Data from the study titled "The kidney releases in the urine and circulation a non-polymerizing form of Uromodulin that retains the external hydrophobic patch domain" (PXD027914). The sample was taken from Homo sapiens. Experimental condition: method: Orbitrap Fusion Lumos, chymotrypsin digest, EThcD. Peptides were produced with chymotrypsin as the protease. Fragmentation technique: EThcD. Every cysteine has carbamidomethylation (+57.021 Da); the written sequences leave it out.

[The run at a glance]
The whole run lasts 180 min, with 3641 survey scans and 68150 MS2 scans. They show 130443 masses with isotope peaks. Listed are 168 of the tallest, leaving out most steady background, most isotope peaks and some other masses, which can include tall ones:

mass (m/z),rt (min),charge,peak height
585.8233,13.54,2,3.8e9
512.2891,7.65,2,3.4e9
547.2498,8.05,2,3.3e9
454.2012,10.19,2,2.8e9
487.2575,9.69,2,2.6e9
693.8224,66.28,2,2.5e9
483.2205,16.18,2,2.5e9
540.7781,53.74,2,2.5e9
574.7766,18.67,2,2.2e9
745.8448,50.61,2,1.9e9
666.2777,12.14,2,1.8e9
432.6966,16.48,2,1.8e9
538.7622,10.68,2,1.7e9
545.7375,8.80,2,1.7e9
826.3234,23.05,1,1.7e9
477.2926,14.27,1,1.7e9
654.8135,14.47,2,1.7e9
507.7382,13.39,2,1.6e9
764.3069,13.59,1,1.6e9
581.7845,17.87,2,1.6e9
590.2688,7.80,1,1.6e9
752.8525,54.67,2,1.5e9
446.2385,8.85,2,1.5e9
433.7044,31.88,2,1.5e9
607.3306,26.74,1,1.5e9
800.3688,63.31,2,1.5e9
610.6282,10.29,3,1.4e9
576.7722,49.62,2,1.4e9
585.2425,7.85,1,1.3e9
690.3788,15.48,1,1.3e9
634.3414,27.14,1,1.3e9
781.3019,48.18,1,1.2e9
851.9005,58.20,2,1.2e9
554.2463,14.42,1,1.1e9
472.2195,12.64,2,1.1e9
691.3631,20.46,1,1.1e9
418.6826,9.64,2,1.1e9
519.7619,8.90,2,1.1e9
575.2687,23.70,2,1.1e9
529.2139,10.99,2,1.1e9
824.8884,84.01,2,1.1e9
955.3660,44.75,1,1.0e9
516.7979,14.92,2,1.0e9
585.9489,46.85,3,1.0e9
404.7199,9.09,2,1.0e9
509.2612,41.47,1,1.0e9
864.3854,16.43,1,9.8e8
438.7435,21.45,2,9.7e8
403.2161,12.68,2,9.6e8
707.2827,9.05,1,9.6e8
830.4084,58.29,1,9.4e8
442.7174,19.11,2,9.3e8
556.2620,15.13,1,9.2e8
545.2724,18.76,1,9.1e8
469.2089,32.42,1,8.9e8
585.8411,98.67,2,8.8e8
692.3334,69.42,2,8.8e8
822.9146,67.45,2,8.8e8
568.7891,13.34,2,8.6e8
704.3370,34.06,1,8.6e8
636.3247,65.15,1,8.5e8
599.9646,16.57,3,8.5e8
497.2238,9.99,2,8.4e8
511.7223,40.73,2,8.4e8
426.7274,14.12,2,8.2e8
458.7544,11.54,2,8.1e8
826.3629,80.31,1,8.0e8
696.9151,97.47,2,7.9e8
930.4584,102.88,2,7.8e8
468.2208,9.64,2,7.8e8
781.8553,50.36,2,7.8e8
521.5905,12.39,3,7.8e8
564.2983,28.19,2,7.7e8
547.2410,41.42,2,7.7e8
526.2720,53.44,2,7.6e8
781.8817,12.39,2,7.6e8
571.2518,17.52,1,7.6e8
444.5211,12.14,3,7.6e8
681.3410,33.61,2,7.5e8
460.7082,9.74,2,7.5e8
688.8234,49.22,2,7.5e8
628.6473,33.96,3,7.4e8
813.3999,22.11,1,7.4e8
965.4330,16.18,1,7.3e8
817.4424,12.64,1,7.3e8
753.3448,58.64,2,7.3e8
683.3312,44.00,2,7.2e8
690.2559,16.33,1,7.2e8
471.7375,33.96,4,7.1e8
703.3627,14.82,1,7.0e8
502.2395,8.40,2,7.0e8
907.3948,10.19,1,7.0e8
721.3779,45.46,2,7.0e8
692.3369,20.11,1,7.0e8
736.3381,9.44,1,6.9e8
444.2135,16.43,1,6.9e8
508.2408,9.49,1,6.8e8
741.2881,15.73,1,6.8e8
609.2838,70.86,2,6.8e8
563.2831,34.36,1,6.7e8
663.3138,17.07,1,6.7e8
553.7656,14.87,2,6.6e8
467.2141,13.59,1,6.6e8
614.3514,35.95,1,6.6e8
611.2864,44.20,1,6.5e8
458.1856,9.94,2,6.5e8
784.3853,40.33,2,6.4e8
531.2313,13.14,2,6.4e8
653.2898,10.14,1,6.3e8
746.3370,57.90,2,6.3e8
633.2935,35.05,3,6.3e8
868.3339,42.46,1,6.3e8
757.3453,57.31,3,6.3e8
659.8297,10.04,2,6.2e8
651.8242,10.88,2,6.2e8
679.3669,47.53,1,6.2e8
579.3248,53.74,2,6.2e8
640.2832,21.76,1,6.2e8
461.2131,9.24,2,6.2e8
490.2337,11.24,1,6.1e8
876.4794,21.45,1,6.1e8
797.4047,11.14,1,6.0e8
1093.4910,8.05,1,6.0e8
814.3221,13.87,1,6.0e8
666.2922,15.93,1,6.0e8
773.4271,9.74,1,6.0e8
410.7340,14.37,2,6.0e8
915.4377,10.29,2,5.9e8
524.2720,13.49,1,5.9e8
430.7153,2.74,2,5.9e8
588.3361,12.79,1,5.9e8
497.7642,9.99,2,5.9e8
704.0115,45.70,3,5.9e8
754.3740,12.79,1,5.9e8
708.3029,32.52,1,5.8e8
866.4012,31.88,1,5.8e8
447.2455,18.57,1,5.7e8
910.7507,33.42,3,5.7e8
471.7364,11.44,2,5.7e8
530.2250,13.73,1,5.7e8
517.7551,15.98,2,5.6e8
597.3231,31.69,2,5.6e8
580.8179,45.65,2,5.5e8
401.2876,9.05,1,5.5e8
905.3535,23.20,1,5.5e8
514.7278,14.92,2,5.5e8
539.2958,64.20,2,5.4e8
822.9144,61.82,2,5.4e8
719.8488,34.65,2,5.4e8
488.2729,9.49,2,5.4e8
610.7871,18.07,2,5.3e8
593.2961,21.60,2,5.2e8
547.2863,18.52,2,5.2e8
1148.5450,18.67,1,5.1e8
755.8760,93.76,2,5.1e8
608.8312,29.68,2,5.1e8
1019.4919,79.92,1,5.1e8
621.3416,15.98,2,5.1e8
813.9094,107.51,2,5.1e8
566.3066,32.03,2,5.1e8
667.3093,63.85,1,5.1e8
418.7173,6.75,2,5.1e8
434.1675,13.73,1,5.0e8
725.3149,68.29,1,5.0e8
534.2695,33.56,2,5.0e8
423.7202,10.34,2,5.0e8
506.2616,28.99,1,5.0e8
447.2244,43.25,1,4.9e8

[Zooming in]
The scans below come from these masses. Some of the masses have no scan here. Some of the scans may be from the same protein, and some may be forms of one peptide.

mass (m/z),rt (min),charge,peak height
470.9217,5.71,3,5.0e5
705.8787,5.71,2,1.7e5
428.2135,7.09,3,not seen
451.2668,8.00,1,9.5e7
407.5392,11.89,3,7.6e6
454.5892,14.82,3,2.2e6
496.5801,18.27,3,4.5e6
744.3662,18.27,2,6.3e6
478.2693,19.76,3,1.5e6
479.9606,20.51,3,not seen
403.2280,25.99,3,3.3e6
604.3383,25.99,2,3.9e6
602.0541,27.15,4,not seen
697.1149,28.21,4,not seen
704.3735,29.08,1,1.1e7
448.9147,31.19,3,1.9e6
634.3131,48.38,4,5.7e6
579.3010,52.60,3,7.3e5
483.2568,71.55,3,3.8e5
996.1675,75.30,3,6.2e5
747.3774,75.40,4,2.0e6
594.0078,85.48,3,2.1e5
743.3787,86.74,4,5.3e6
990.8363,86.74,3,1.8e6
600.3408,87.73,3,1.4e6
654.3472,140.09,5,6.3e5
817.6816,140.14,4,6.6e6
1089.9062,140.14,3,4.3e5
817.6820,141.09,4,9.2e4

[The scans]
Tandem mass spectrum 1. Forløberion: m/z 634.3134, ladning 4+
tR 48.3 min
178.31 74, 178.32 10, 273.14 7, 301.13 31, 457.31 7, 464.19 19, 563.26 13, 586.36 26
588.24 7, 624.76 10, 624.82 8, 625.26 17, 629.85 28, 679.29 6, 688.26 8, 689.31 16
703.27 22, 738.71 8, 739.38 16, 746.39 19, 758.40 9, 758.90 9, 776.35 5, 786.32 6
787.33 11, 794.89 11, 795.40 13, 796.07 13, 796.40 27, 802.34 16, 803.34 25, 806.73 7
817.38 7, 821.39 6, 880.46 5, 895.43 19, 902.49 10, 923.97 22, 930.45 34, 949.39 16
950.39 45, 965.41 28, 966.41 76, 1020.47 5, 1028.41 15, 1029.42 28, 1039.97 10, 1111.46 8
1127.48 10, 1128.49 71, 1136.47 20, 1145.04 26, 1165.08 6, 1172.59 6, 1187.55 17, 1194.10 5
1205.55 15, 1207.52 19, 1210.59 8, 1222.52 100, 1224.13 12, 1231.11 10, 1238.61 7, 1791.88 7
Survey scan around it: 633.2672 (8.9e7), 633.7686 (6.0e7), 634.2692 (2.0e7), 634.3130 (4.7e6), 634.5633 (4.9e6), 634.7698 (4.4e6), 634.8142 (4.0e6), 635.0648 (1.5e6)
Assignment: TKLPECREVKCPFPSRPDNGF
Confidence: secure
Source protein: Beta-2-glycoprotein 1 (APOH, P02749)
Peak labels:
457.31  c4
586.36  c5
629.85  c10++
689.31  z6
746.39  c6
758.40  c12++
758.90  c12++ iso1
776.35  z7
796.07  c20+++
796.40  c20+++ iso1
817.38  z14++
880.46  c14++
895.43  z15++
902.49  c7
923.97  c15++
1020.47  z9
1039.97  z17++
1145.04  z19++
1165.08  c19++

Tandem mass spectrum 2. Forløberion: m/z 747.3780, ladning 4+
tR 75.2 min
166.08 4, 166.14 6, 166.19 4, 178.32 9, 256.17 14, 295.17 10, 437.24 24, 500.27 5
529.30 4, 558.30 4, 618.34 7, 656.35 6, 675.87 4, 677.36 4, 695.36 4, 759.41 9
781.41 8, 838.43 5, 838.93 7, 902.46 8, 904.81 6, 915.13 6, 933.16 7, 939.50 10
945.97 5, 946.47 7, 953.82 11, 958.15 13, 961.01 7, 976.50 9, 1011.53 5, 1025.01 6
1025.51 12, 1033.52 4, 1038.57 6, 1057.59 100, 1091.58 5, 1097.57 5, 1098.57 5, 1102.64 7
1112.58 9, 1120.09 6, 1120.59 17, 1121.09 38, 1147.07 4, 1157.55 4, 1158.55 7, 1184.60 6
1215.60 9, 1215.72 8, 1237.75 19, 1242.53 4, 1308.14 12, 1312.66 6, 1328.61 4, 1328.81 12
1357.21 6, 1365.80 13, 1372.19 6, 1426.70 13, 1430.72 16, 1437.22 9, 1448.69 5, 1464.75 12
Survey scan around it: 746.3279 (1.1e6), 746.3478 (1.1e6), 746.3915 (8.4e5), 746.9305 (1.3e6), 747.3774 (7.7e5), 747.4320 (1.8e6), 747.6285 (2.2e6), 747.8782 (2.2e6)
Assignment: (pyro)-QM(ox)IPLDPKGTSQNDPNWVVRHQGKEL
Confidence: secure
Source protein: Thrombospondin-1 (THBS1, P07996)
Peak labels:
558.30  z5
618.34  z10++
695.36  z6
781.41  z13++
838.43  z14++
838.93  z14++ iso1
902.46  z15++
904.81  z24+++
915.13  c24+++
939.50  c8
945.97  z16++
946.47  z16++ iso1
953.82  z25+++
958.15  c25+++
1025.01  z18++
1025.51  z18++ iso1
1097.57  c10
1098.57  c10 iso1
1147.07  c20++
1184.60  c11
1215.60  c21++
1312.66  c12
1372.19  c24++
1426.70  c13

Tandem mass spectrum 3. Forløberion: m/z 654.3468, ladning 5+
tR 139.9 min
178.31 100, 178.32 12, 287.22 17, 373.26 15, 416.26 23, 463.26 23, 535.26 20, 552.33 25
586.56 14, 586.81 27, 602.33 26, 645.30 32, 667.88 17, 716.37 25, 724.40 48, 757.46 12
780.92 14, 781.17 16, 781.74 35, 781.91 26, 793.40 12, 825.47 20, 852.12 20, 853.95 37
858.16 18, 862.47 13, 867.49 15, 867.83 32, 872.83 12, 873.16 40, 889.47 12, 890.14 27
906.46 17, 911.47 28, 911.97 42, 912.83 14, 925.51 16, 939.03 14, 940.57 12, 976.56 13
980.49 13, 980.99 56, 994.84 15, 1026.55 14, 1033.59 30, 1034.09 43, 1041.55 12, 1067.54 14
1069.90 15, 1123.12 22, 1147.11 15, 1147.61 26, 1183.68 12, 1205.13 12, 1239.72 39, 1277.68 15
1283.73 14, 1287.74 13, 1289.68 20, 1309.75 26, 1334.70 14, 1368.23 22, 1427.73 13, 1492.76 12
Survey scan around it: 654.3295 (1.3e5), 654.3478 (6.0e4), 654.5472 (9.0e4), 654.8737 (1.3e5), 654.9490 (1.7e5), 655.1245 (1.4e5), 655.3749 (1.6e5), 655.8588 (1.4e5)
Assignment: RIEDANLIPPVPDDKFQDLVDAVRAEKGF
Confidence: probable
Source protein: Thrombospondin-1 (THBS1, P07996)
Peak labels:
287.22  c2
416.26  c3
463.26  b8++
535.26  z5
602.33  c5
716.37  c6
724.40  c13++
781.74  y21+++
781.91  c14++
853.95  z15++
911.47  z16++
911.97  z16++ iso1
925.51  b8
994.84  z27+++
1147.11  c20++
1147.61  c20++ iso1
1289.68  c23++

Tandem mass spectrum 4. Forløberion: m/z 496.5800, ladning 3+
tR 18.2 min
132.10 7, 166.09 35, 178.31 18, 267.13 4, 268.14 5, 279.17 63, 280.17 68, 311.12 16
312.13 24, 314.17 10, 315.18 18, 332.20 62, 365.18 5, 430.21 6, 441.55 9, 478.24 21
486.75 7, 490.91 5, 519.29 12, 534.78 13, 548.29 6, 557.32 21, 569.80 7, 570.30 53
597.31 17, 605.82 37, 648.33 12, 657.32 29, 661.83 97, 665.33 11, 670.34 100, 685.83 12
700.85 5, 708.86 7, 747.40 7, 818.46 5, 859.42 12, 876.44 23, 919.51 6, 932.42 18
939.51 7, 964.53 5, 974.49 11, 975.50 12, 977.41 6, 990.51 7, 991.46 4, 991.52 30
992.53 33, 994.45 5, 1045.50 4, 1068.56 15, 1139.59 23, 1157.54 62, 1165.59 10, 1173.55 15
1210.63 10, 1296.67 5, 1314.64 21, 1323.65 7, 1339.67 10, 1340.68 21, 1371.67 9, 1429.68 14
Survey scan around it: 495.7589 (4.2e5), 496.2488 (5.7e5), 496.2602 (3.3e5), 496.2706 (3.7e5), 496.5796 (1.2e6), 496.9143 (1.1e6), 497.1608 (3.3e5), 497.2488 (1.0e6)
Assignment: TGRQPRPEEAAEF
Confidence: secure
Source protein: Glyoxylate reductase/hydroxypyruvate reductase (GRHPR, Q9UBQ7)
Peak labels:
166.09  y1
315.18  b3
332.20  c3
534.78  c9++
557.32  c5
570.30  c10++
597.31  b11++
605.82  c11++
657.32  z11++
661.83  b12++
665.33  y11++
670.34  c12++
685.83  z12++
932.42  z8
939.51  c8
1045.50  y9
1068.56  c9
1139.59  c10
1157.54  z10
1173.55  y10
1210.63  c11
1314.64  z11+H
1339.67  c12
1371.67  z12+H

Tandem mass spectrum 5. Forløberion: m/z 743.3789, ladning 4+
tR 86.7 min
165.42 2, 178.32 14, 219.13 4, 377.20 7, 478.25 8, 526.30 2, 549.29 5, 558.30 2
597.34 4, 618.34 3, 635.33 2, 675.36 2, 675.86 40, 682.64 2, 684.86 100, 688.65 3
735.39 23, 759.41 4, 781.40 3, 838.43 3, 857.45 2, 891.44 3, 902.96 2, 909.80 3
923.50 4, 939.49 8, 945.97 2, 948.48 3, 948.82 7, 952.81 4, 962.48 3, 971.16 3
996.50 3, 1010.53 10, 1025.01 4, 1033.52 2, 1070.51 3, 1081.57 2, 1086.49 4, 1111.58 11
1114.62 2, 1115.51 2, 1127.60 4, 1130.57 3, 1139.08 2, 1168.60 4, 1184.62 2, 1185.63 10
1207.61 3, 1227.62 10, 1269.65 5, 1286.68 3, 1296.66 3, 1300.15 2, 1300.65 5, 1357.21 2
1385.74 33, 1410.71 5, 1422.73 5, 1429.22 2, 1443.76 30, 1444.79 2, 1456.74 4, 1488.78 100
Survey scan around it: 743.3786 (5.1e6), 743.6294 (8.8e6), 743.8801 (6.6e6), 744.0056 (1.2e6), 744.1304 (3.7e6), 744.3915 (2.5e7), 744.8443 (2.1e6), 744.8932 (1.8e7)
Compared with scan 2, the neutral mass is about 16.00 Da lighter. Recurring here: that scan's z5, z10++, z13++, z14++, z16++ and z18++. Moved by the same mass: that scan's c8 to 923.50, c10 to 1081.57, c11 to 1168.60, c12 to 1296.66, c13 to 1410.71.
Assignment: (pyro)-QMIPLDPKGTSQNDPNWVVRHQGKEL
Confidence: probable
Source protein: Thrombospondin-1 (THBS1, P07996)
Peak labels:
558.30  z5
618.34  z10++
675.36  z11++
781.40  z13++
838.43  z14++
909.80  c24+++
923.50  c8
945.97  z16++
948.48  z25+++
948.82  z25+++ iso1
952.81  c25+++
996.50  z17++
1025.01  z18++
1081.57  c10
1130.57  b20++
1139.08  c20++
1168.60  c11
1207.61  c21++
1296.66  c12
1300.15  c23++
1300.65  c23++ iso1
1410.71  c13
1444.79  y12-H2O

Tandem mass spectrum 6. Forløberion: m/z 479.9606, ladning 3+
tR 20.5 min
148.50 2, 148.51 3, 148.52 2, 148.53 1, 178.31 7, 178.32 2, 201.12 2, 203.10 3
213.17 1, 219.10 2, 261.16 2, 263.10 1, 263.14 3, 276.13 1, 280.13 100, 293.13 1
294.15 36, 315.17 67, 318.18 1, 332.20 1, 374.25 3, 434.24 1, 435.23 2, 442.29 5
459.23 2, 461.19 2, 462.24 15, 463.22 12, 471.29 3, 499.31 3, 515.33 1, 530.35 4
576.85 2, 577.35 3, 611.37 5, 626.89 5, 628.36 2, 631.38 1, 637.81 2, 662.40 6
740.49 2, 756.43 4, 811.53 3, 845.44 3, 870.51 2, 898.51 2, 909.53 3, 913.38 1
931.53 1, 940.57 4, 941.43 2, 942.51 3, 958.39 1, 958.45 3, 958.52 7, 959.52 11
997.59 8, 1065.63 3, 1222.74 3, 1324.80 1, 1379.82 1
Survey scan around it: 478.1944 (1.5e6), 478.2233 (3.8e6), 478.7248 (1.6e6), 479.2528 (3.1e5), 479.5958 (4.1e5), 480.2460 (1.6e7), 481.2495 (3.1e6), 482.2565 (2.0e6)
Assignment: VTRRIPAEGRVAL
Confidence: secure
Source protein: Glyoxylate reductase/hydroxypyruvate reductase (GRHPR, Q9UBQ7)
Peak labels:
201.12  b2
374.25  c3
442.29  z4
499.31  z5
515.33  y5
530.35  c4
577.35  c10++
611.37  z11++
626.89  c11++
628.36  z6
662.40  c12++
740.49  c6
811.53  c7
909.53  z9
940.57  c8
997.59  c9
1065.63  z10
1222.74  z11+H

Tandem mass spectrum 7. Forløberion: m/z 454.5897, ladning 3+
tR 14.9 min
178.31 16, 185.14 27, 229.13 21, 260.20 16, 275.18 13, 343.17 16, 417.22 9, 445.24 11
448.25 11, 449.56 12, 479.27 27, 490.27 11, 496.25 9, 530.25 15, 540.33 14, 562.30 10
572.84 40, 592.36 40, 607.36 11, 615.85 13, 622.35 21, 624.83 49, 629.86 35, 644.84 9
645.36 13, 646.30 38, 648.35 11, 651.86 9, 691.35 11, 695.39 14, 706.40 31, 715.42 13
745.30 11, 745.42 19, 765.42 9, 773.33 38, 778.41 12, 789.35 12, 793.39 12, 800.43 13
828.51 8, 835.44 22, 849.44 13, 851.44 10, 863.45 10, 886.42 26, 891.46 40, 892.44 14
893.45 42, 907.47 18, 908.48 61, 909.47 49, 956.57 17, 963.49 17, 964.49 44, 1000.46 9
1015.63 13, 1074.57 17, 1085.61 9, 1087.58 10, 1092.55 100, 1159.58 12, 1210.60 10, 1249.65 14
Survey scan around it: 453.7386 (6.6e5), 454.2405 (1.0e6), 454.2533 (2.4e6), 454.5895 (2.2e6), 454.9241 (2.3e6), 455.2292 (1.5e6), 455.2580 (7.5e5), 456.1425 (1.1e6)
Assignment: QGERVKIQEKF
Confidence: probable
Source protein: Beta-2-glycoprotein 1 (APOH, P02749)
Peak labels:
607.36  c10++
648.35  z5
715.42  c6
828.51  c7
956.57  c8
1085.61  c9

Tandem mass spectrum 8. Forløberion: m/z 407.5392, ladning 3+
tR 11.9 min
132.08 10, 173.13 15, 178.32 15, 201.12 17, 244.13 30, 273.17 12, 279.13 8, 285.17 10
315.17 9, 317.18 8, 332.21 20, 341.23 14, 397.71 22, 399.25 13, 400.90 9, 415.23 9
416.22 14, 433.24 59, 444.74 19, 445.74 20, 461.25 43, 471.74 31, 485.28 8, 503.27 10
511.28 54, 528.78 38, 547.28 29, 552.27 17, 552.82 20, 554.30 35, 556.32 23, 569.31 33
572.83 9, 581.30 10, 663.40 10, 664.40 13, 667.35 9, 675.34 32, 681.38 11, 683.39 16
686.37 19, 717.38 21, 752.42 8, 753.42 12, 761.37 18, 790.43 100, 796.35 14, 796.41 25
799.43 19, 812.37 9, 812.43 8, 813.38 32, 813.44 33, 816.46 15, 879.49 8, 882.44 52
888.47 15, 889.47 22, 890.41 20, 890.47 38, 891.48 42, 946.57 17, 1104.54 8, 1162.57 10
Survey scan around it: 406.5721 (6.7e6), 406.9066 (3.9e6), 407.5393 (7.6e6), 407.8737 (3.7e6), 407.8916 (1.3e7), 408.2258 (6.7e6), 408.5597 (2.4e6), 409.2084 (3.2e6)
Assignment: TRGEDVRGAPY
Confidence: secure
Source protein: Lysosomal phospholipase A and acyltransferase (PLA2G15, Q8NCC3)
Peak labels:
279.13  y2
285.17  RGA internal
332.21  c3
444.74  c8++
461.25  c4
471.74  b9++
528.78  c10++
547.28  z5
552.27  z10++
675.34  c6
761.37  z7
796.41  b7-H2O
888.47  c8
890.41  z8
1104.54  z10+H

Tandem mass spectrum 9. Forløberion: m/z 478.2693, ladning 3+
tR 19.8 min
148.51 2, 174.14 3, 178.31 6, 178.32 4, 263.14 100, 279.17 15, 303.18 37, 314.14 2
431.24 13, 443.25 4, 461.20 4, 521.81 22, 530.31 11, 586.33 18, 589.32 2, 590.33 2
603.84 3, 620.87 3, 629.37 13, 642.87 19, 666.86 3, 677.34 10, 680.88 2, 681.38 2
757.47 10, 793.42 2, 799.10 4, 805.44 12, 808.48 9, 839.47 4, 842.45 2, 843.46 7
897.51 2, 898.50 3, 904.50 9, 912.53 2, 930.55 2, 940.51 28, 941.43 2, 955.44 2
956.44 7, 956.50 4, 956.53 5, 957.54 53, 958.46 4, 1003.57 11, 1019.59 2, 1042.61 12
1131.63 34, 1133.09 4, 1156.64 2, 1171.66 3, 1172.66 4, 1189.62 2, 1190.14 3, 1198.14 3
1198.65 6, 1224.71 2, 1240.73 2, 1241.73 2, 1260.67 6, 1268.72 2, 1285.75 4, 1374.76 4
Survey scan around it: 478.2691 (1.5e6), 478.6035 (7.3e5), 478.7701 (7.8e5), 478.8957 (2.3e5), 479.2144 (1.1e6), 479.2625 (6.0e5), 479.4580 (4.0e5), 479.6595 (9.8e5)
Assignment: REQVVKREELF
Confidence: secure
Source protein: Aldo-keto reductase family 1 member B1 (AKR1B1, P15121)
Peak labels:
174.14  c1
279.17  y2
303.18  c2
431.24  c3
521.81  c8++
530.31  c4
586.33  c9++
629.37  c5
642.87  c10++
677.34  z5
757.47  c6
805.44  z6
904.50  z7
1003.57  z8
1019.59  y8
1042.61  c8
1131.63  z9
1171.66  c9
1260.67  z10

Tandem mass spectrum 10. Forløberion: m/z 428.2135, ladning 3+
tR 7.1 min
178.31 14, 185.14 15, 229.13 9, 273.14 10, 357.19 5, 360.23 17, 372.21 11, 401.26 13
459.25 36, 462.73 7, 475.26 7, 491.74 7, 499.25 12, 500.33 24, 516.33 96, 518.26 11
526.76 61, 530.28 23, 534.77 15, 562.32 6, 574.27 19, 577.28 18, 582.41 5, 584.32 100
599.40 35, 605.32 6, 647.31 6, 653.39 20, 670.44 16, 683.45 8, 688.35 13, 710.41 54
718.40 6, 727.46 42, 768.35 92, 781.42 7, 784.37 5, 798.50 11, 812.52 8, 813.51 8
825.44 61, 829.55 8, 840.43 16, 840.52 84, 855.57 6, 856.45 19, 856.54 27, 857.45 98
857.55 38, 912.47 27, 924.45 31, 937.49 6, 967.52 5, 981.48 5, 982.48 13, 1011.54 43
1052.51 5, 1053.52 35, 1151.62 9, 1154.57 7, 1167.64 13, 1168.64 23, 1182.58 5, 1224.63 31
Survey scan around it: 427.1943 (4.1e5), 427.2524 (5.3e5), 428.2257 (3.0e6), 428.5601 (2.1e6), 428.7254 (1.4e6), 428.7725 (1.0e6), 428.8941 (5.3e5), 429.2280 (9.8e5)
Assignment: none found

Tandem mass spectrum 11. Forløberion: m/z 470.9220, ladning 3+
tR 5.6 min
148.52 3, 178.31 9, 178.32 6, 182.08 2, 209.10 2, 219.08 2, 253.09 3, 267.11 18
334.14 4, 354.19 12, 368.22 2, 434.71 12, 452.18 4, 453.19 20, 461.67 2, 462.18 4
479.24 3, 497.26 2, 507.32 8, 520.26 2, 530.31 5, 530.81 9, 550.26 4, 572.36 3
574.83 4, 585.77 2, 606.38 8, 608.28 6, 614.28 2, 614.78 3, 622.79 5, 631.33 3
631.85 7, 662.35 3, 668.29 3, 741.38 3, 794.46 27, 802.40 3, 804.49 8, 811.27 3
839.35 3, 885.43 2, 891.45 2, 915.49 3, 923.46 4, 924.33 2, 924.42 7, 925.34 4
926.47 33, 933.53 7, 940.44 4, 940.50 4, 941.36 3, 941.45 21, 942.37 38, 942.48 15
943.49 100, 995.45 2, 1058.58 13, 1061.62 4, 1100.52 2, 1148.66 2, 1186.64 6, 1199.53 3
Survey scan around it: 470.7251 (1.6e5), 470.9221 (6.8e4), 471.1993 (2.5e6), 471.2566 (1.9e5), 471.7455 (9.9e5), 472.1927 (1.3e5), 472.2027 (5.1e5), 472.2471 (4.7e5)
Assignment: AHQKPPKEKSNF
Confidence: probable
Source protein: ATP-dependent 6-phosphofructokinase, liver type (PFKL, P17858)
Peak labels:
209.10  b2
354.19  c3
479.24  z4
574.83  c10++
608.28  z5
631.85  c11++
662.35  z11++
804.49  c7
933.53  c8
1058.58  z9
1061.62  c9
1148.66  c10
1186.64  z10

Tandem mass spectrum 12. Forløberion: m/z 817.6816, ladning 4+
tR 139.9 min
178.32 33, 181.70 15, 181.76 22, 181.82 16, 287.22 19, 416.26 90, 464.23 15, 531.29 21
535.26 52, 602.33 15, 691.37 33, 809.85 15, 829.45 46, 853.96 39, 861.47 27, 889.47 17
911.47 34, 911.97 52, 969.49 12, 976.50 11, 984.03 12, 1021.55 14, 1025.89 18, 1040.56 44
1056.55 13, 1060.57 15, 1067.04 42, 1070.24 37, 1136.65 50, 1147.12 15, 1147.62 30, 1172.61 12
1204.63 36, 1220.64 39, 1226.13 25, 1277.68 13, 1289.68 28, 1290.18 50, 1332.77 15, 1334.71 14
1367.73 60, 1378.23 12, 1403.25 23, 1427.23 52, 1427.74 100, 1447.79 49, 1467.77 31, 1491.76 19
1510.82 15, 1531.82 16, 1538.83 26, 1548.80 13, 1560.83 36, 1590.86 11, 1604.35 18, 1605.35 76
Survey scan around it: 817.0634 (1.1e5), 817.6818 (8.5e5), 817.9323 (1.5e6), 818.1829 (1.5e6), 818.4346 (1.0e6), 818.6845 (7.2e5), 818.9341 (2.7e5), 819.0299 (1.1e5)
The same neutral mass as scan 3, in a different charge state and at about the same time. Shared peaks include scan 3's c2, c3, c5, c20++, c23++, z5, z15++ and z16++.
Assignment: RIEDANLIPPVPDDKFQDLVDAVRAEKGF
Confidence: secure
Source protein: Thrombospondin-1 (THBS1, P07996)
Peak labels:
287.22  c2
416.26  c3
464.23  z4
531.29  c4
535.26  z5
602.33  c5
691.37  z6
829.45  c7
853.96  z15++
861.47  z8
911.47  z16++
911.97  z16++ iso1
976.50  z9
1021.55  c27+++
1040.56  c28+++
1067.04  z19++
1136.65  c10
1147.12  c20++
1147.62  c20++ iso1
1204.63  c21++
1220.64  z22++
1289.68  c23++
1290.18  c23++ iso1
1332.77  c12
1367.73  c24++
1403.25  c25++
1427.23  z26++
1427.74  z26++ iso1
1447.79  c13
1467.77  c26++
1491.76  z27++
1531.82  c27++

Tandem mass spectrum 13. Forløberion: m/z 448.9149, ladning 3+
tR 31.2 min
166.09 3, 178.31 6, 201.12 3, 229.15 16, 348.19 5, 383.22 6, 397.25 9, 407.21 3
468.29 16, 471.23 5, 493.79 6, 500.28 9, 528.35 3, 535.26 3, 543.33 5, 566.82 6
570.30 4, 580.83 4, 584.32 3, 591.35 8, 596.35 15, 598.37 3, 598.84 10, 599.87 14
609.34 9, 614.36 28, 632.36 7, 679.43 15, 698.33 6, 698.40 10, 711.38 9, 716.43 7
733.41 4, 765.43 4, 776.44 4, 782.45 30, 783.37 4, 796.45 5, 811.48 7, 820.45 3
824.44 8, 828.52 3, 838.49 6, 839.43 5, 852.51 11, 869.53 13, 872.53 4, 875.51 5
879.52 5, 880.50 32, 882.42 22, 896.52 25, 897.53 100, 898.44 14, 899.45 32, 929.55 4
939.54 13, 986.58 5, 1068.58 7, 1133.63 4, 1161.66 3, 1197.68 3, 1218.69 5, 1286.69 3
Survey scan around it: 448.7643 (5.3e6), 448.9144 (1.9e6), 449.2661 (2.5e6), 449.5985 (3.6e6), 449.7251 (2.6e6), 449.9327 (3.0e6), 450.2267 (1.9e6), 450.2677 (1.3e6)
Against scan 7, this peptide measures about 17.02 Da lighter. Moved by the same mass, divided by the ion's charge: scan 7's c6 to 698.40, c7 to 811.48, c8 to 939.54, c9 to 1068.58, c10++ to 598.84.
Assignment: (pyro)-QGERVKIQEKF
Confidence: probable
Source protein: Beta-2-glycoprotein 1 (APOH, P02749)
Peak labels:
166.09  y1
407.21  z3
471.23  c4
535.26  z4
570.30  c5
580.83  z9++
598.84  c10++
609.34  z10++
698.40  c6
776.44  z6
811.48  c7
875.51  z7
939.54  c8
1068.58  c9
1161.66  z9+H
1218.69  z10+H

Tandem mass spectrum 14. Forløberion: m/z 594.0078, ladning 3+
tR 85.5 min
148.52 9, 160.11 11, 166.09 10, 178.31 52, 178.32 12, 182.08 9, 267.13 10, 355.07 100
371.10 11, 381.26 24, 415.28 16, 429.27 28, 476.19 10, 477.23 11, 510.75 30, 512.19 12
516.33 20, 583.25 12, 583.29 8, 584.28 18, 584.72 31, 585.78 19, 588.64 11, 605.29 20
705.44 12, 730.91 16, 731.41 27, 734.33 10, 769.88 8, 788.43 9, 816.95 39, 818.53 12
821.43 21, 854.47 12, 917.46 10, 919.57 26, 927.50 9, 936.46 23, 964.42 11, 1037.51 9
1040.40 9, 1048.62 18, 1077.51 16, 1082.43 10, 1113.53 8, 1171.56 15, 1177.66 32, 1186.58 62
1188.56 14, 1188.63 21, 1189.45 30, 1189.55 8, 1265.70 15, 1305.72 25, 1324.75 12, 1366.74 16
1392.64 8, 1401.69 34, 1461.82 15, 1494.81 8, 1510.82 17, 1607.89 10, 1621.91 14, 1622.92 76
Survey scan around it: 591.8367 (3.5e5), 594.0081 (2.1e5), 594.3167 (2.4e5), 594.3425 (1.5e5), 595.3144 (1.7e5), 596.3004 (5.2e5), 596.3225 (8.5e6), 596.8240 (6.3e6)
Assignment: no confident match

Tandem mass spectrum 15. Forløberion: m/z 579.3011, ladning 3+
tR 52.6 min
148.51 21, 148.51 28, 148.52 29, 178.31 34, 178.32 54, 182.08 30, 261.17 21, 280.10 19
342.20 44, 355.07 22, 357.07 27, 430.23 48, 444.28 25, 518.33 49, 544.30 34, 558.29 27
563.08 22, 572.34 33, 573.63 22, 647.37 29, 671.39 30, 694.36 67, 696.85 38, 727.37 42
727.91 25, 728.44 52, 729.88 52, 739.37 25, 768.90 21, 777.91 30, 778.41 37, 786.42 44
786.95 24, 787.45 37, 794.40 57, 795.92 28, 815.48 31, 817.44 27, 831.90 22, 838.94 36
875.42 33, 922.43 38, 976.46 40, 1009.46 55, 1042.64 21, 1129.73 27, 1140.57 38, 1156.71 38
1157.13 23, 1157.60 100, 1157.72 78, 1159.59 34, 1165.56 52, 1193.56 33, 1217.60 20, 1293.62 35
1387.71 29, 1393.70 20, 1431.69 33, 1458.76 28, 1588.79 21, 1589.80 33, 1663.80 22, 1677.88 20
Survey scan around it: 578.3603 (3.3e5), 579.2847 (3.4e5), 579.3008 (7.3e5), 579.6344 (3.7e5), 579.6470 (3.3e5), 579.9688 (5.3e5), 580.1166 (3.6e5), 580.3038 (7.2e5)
Assignment: ELIAQRSKDEAEALY
Confidence: secure
Source protein: Keratin, type II cytoskeletal 1b (KRT77, Q7Z794) (or a close relative), a common contaminant
Peak labels:
182.08  y1
444.28  c4
572.34  c5
694.36  c12++
728.44  c6
729.88  c13++
739.37  z13++
768.90  b14-H2O++
777.91  b14++
778.41  b14++ iso1
786.42  c14++
795.92  z14++
815.48  c7
922.43  z8
1009.46  z9
1165.56  z10
1293.62  z11
1387.71  c12
1458.76  c13

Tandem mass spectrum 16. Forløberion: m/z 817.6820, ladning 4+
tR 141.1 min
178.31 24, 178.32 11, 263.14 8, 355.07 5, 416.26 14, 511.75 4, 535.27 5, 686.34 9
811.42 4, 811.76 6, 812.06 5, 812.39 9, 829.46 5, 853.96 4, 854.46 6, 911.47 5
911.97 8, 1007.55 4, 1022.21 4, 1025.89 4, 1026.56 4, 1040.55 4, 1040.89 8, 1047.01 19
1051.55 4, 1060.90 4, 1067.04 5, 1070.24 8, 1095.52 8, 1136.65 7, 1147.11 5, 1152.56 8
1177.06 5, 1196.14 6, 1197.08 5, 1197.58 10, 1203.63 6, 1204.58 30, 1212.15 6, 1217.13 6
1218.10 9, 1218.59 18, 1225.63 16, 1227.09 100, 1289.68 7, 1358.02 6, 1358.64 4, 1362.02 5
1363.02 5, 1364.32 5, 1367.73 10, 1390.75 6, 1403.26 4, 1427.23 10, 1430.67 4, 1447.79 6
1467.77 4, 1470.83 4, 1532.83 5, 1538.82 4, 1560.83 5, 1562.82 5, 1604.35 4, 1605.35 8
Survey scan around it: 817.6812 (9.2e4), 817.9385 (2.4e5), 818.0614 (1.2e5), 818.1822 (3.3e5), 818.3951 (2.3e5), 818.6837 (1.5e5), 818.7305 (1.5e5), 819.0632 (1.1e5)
Same neutral mass as scan 3, in a different charge state. The peaks in common include scan 3's c3, c20++, c23++, z5, z15++ and z16++.
Assignment: RIEDANLIPPVPDDKFQDLVDAVRAEKGF
Confidence: probable
Source protein: Thrombospondin-1 (THBS1, P07996)
Peak labels:
416.26  c3
535.27  z5
829.46  c7
853.96  z15++
854.46  z15++ iso1
911.47  z16++
911.97  z16++ iso1
1040.55  c28+++
1040.89  c28+++ iso1
1067.04  z19++
1136.65  c10
1147.11  c20++
1289.68  c23++
1367.73  c24++
1403.26  c25++
1427.23  z26++
1447.79  c13
1467.77  c26++
1562.82  c14

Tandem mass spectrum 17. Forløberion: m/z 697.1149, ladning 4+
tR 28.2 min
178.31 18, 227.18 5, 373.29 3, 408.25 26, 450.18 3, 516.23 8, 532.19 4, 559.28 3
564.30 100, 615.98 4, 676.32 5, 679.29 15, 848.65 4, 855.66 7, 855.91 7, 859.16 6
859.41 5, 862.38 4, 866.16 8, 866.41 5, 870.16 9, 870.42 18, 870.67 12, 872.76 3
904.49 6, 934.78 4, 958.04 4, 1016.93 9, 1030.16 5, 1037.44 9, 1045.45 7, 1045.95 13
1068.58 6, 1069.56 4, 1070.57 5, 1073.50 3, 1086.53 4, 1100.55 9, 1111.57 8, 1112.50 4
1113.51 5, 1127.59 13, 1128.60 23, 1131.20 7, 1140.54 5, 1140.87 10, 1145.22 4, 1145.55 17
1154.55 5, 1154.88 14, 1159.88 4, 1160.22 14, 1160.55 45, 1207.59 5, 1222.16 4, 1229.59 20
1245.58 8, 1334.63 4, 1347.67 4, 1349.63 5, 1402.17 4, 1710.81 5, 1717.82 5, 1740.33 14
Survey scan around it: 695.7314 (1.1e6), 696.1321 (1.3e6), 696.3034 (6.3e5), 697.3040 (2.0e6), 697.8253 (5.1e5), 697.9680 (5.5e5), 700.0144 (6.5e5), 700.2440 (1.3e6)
Assignment: not identified

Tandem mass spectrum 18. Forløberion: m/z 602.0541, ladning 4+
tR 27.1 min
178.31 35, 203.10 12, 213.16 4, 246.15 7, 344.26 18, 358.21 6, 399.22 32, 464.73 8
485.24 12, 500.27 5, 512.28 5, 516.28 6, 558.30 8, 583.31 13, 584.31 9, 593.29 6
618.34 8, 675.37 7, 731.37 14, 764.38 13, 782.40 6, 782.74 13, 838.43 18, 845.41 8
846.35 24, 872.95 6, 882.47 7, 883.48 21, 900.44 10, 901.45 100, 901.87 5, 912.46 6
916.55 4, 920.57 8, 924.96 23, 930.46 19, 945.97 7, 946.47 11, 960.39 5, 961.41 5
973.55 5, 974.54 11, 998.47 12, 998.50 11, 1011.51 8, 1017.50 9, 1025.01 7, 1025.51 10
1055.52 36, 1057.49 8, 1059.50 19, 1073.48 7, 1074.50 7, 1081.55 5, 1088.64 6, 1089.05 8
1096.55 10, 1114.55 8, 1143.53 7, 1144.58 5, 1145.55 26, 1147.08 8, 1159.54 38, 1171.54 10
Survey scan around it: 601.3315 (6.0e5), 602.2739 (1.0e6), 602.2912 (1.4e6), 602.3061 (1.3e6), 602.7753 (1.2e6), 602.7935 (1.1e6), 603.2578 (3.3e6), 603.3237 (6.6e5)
Compared with scan 5, the neutral mass is about 565.30 Da lighter. Shared peaks include that scan's z5, z10++, z11++, z14++, z16++ and z18++. Shifted by that mass, divided by the ion's charge: scan 5's c8 to 358.21 (c3 here), c10 to 516.28 (c5 here), c12 to 731.37 (c7 here), c13 to 845.41 (c8 here), c21++ to 924.96 (c16++ here).
Assignment: DPKGTSQNDPNWVVRHQGKEL
Confidence: secure
Source protein: Thrombospondin-1 (THBS1, P07996)
Peak labels:
358.21  c3
516.28  c5
558.30  z5
618.34  z10++
675.37  z11++
731.37  c7
764.38  c20+++
838.43  z14++
845.41  c8
924.96  c16++
945.97  z16++
946.47  z16++ iso1
1017.50  c18++
1025.01  z18++
1025.51  z18++ iso1
1057.49  c10
1081.55  c19++
1089.05  z19++
1171.54  c11

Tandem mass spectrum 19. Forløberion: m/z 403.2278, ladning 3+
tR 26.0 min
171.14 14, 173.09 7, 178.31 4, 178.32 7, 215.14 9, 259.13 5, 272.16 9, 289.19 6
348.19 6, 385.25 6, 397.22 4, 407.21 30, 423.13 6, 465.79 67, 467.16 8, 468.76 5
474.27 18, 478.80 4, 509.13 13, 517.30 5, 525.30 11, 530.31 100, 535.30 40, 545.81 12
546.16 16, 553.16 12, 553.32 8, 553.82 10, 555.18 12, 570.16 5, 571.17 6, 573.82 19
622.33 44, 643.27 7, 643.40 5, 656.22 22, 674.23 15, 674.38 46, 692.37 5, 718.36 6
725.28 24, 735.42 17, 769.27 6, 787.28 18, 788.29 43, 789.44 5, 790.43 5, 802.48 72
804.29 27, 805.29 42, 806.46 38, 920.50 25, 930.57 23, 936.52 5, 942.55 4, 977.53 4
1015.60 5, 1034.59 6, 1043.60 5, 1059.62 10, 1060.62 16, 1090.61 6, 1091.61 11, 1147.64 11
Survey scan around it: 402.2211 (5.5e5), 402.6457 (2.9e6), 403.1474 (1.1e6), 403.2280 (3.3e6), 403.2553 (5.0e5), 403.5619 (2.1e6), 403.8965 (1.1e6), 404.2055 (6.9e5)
Assignment: TGINAISKKEF
Confidence: secure
Source protein: Actin-related protein 3 (ACTR3, P61158)
Peak labels:
272.16  b3
289.19  c3
397.22  parent-H2O+++
407.21  z3
465.79  c9++
468.76  y8++
474.27  c5
517.30  z9++
525.30  y9++
530.31  c10++
535.30  z4
545.81  z10++
553.82  y10++
622.33  z5
674.38  c7
735.42  z6
802.48  c8
806.46  z7
920.50  z8
930.57  c9
936.52  y8
1034.59  z9+H
1059.62  c10
1090.61  z10
1091.61  z10+H

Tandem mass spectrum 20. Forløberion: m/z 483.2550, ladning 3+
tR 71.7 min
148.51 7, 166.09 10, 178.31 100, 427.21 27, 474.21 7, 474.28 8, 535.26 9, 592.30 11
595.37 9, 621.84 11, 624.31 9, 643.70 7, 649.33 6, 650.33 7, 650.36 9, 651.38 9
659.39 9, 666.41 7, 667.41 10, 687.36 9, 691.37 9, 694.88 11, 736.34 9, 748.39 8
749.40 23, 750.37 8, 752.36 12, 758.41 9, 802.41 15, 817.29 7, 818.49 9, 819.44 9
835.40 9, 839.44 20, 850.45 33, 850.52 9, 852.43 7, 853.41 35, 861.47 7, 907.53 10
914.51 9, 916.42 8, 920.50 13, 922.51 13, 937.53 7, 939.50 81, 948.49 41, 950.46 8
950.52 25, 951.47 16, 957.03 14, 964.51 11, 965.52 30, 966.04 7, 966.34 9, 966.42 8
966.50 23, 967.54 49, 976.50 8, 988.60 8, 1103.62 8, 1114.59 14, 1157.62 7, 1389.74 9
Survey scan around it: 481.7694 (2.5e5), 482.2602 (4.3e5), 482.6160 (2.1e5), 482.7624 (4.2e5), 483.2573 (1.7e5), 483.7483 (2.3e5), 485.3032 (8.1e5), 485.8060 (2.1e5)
Relative to scan 12, this peptide measures about 1819.95 Da lighter. The peaks in common include that scan's z5, z6, z8 and z9. Shifted by that mass, divided by the ion's charge: that scan's c27++ to 621.84 (c11++ here).
Assignment: QDLVDAVRAEKGF
Confidence: secure
Source protein: Thrombospondin-1 (THBS1, P07996)
Peak labels:
166.09  y1
535.26  z5
621.84  c11++
650.36  c12++
691.37  z6
758.41  c7
861.47  z8
914.51  c8
976.50  z9
1114.59  c10

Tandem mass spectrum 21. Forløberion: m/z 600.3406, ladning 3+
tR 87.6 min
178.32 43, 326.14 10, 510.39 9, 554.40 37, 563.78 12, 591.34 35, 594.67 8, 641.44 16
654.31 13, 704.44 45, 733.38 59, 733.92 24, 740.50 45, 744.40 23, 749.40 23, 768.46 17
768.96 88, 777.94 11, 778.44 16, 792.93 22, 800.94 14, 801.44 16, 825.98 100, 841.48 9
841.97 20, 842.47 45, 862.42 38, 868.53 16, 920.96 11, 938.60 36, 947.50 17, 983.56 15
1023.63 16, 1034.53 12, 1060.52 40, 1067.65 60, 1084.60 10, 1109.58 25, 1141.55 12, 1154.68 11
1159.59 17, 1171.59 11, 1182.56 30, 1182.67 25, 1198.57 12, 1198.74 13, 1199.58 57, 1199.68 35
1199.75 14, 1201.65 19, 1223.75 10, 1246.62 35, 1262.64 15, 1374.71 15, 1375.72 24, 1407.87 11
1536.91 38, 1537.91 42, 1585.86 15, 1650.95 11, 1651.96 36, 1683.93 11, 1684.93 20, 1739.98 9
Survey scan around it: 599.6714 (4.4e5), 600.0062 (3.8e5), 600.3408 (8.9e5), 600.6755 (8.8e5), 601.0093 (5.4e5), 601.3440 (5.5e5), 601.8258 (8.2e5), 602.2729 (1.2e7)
Assignment: VVIPKSVTPERIAENF
Confidence: secure
Source protein: Aldo-keto reductase family 1 member B1 (AKR1B1, P15121)
Peak labels:
554.40  c5
594.67  parent-NH3+++
641.44  c6
704.44  c13++
733.38  z6
740.50  c7
744.40  y13++
749.40  y6
768.96  c14++
792.93  z14++
800.94  y14++
801.44  y14++ iso1
825.98  c15++
842.47  z15++
862.42  z7
938.60  c9
1060.52  z9
1067.65  c10
1159.59  z10
1223.75  c11
1246.62  z11
1262.64  y11
1374.71  z12
1375.72  z12+H
1407.87  c13
1536.91  c14
1537.91  c14 iso1
1585.86  z14+H
1650.95  c15
1683.93  z15
1684.93  z15+H

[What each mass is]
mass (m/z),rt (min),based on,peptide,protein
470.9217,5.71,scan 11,AHQKPPKEKSNF,PFKL
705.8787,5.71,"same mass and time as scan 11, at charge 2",AHQKPPKEKSNF,PFKL
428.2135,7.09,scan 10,not assigned,-
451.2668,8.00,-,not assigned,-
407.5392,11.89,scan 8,TRGEDVRGAPY,PLA2G15
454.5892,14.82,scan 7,QGERVKIQEKF,APOH
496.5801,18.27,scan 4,TGRQPRPEEAAEF,GRHPR
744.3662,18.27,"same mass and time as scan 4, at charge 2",TGRQPRPEEAAEF,GRHPR
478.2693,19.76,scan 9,REQVVKREELF,AKR1B1
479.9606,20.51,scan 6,VTRRIPAEGRVAL,GRHPR
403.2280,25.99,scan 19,TGINAISKKEF,ACTR3
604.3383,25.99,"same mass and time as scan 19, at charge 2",TGINAISKKEF,ACTR3
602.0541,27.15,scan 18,DPKGTSQNDPNWVVRHQGKEL,THBS1
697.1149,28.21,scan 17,not assigned,-
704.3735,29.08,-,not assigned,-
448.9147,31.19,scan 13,(pyro)-QGERVKIQEKF,APOH
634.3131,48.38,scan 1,TKLPECREVKCPFPSRPDNGF,APOH
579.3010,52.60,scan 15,ELIAQRSKDEAEALY,"KRT77 (or a close relative), a contaminant"
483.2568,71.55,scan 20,QDLVDAVRAEKGF,THBS1
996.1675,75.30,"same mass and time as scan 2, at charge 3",(pyro)-QM(ox)IPLDPKGTSQNDPNWVVRHQGKEL,THBS1
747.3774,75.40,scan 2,(pyro)-QM(ox)IPLDPKGTSQNDPNWVVRHQGKEL,THBS1
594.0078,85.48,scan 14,not assigned,-
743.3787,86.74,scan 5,(pyro)-QMIPLDPKGTSQNDPNWVVRHQGKEL,THBS1
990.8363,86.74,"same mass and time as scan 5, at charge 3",(pyro)-QMIPLDPKGTSQNDPNWVVRHQGKEL,THBS1
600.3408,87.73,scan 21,VVIPKSVTPERIAENF,AKR1B1
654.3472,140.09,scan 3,RIEDANLIPPVPDDKFQDLVDAVRAEKGF,THBS1
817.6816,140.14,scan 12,RIEDANLIPPVPDDKFQDLVDAVRAEKGF,THBS1
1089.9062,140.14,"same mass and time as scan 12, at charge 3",RIEDANLIPPVPDDKFQDLVDAVRAEKGF,THBS1
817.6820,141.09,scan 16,RIEDANLIPPVPDDKFQDLVDAVRAEKGF,THBS1

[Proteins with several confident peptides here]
- Scans 1, 7 and 13: 2 peptides of Beta-2-glycoprotein 1 (APOH, P02749). These scans cover residues 195-215 and 276-286 of its 345 residues.
- Scans 2, 3, 5, 12, 16, 18 and 20: 4 peptides of Thrombospondin-1 (THBS1, P07996). These scans cover residues 60-88 and 961-986 of its 1170 residues.
- Scans 4 and 6: 2 peptides of Glyoxylate reductase/hydroxypyruvate reductase (GRHPR, Q9UBQ7). These scans cover residues 11-23 and 183-195 of its 328 residues.
- Scans 9 and 21: 2 peptides of Aldo-keto reductase family 1 member B1 (AKR1B1, P15121). These scans cover residues 64-74 and 259-274 of its 316 residues.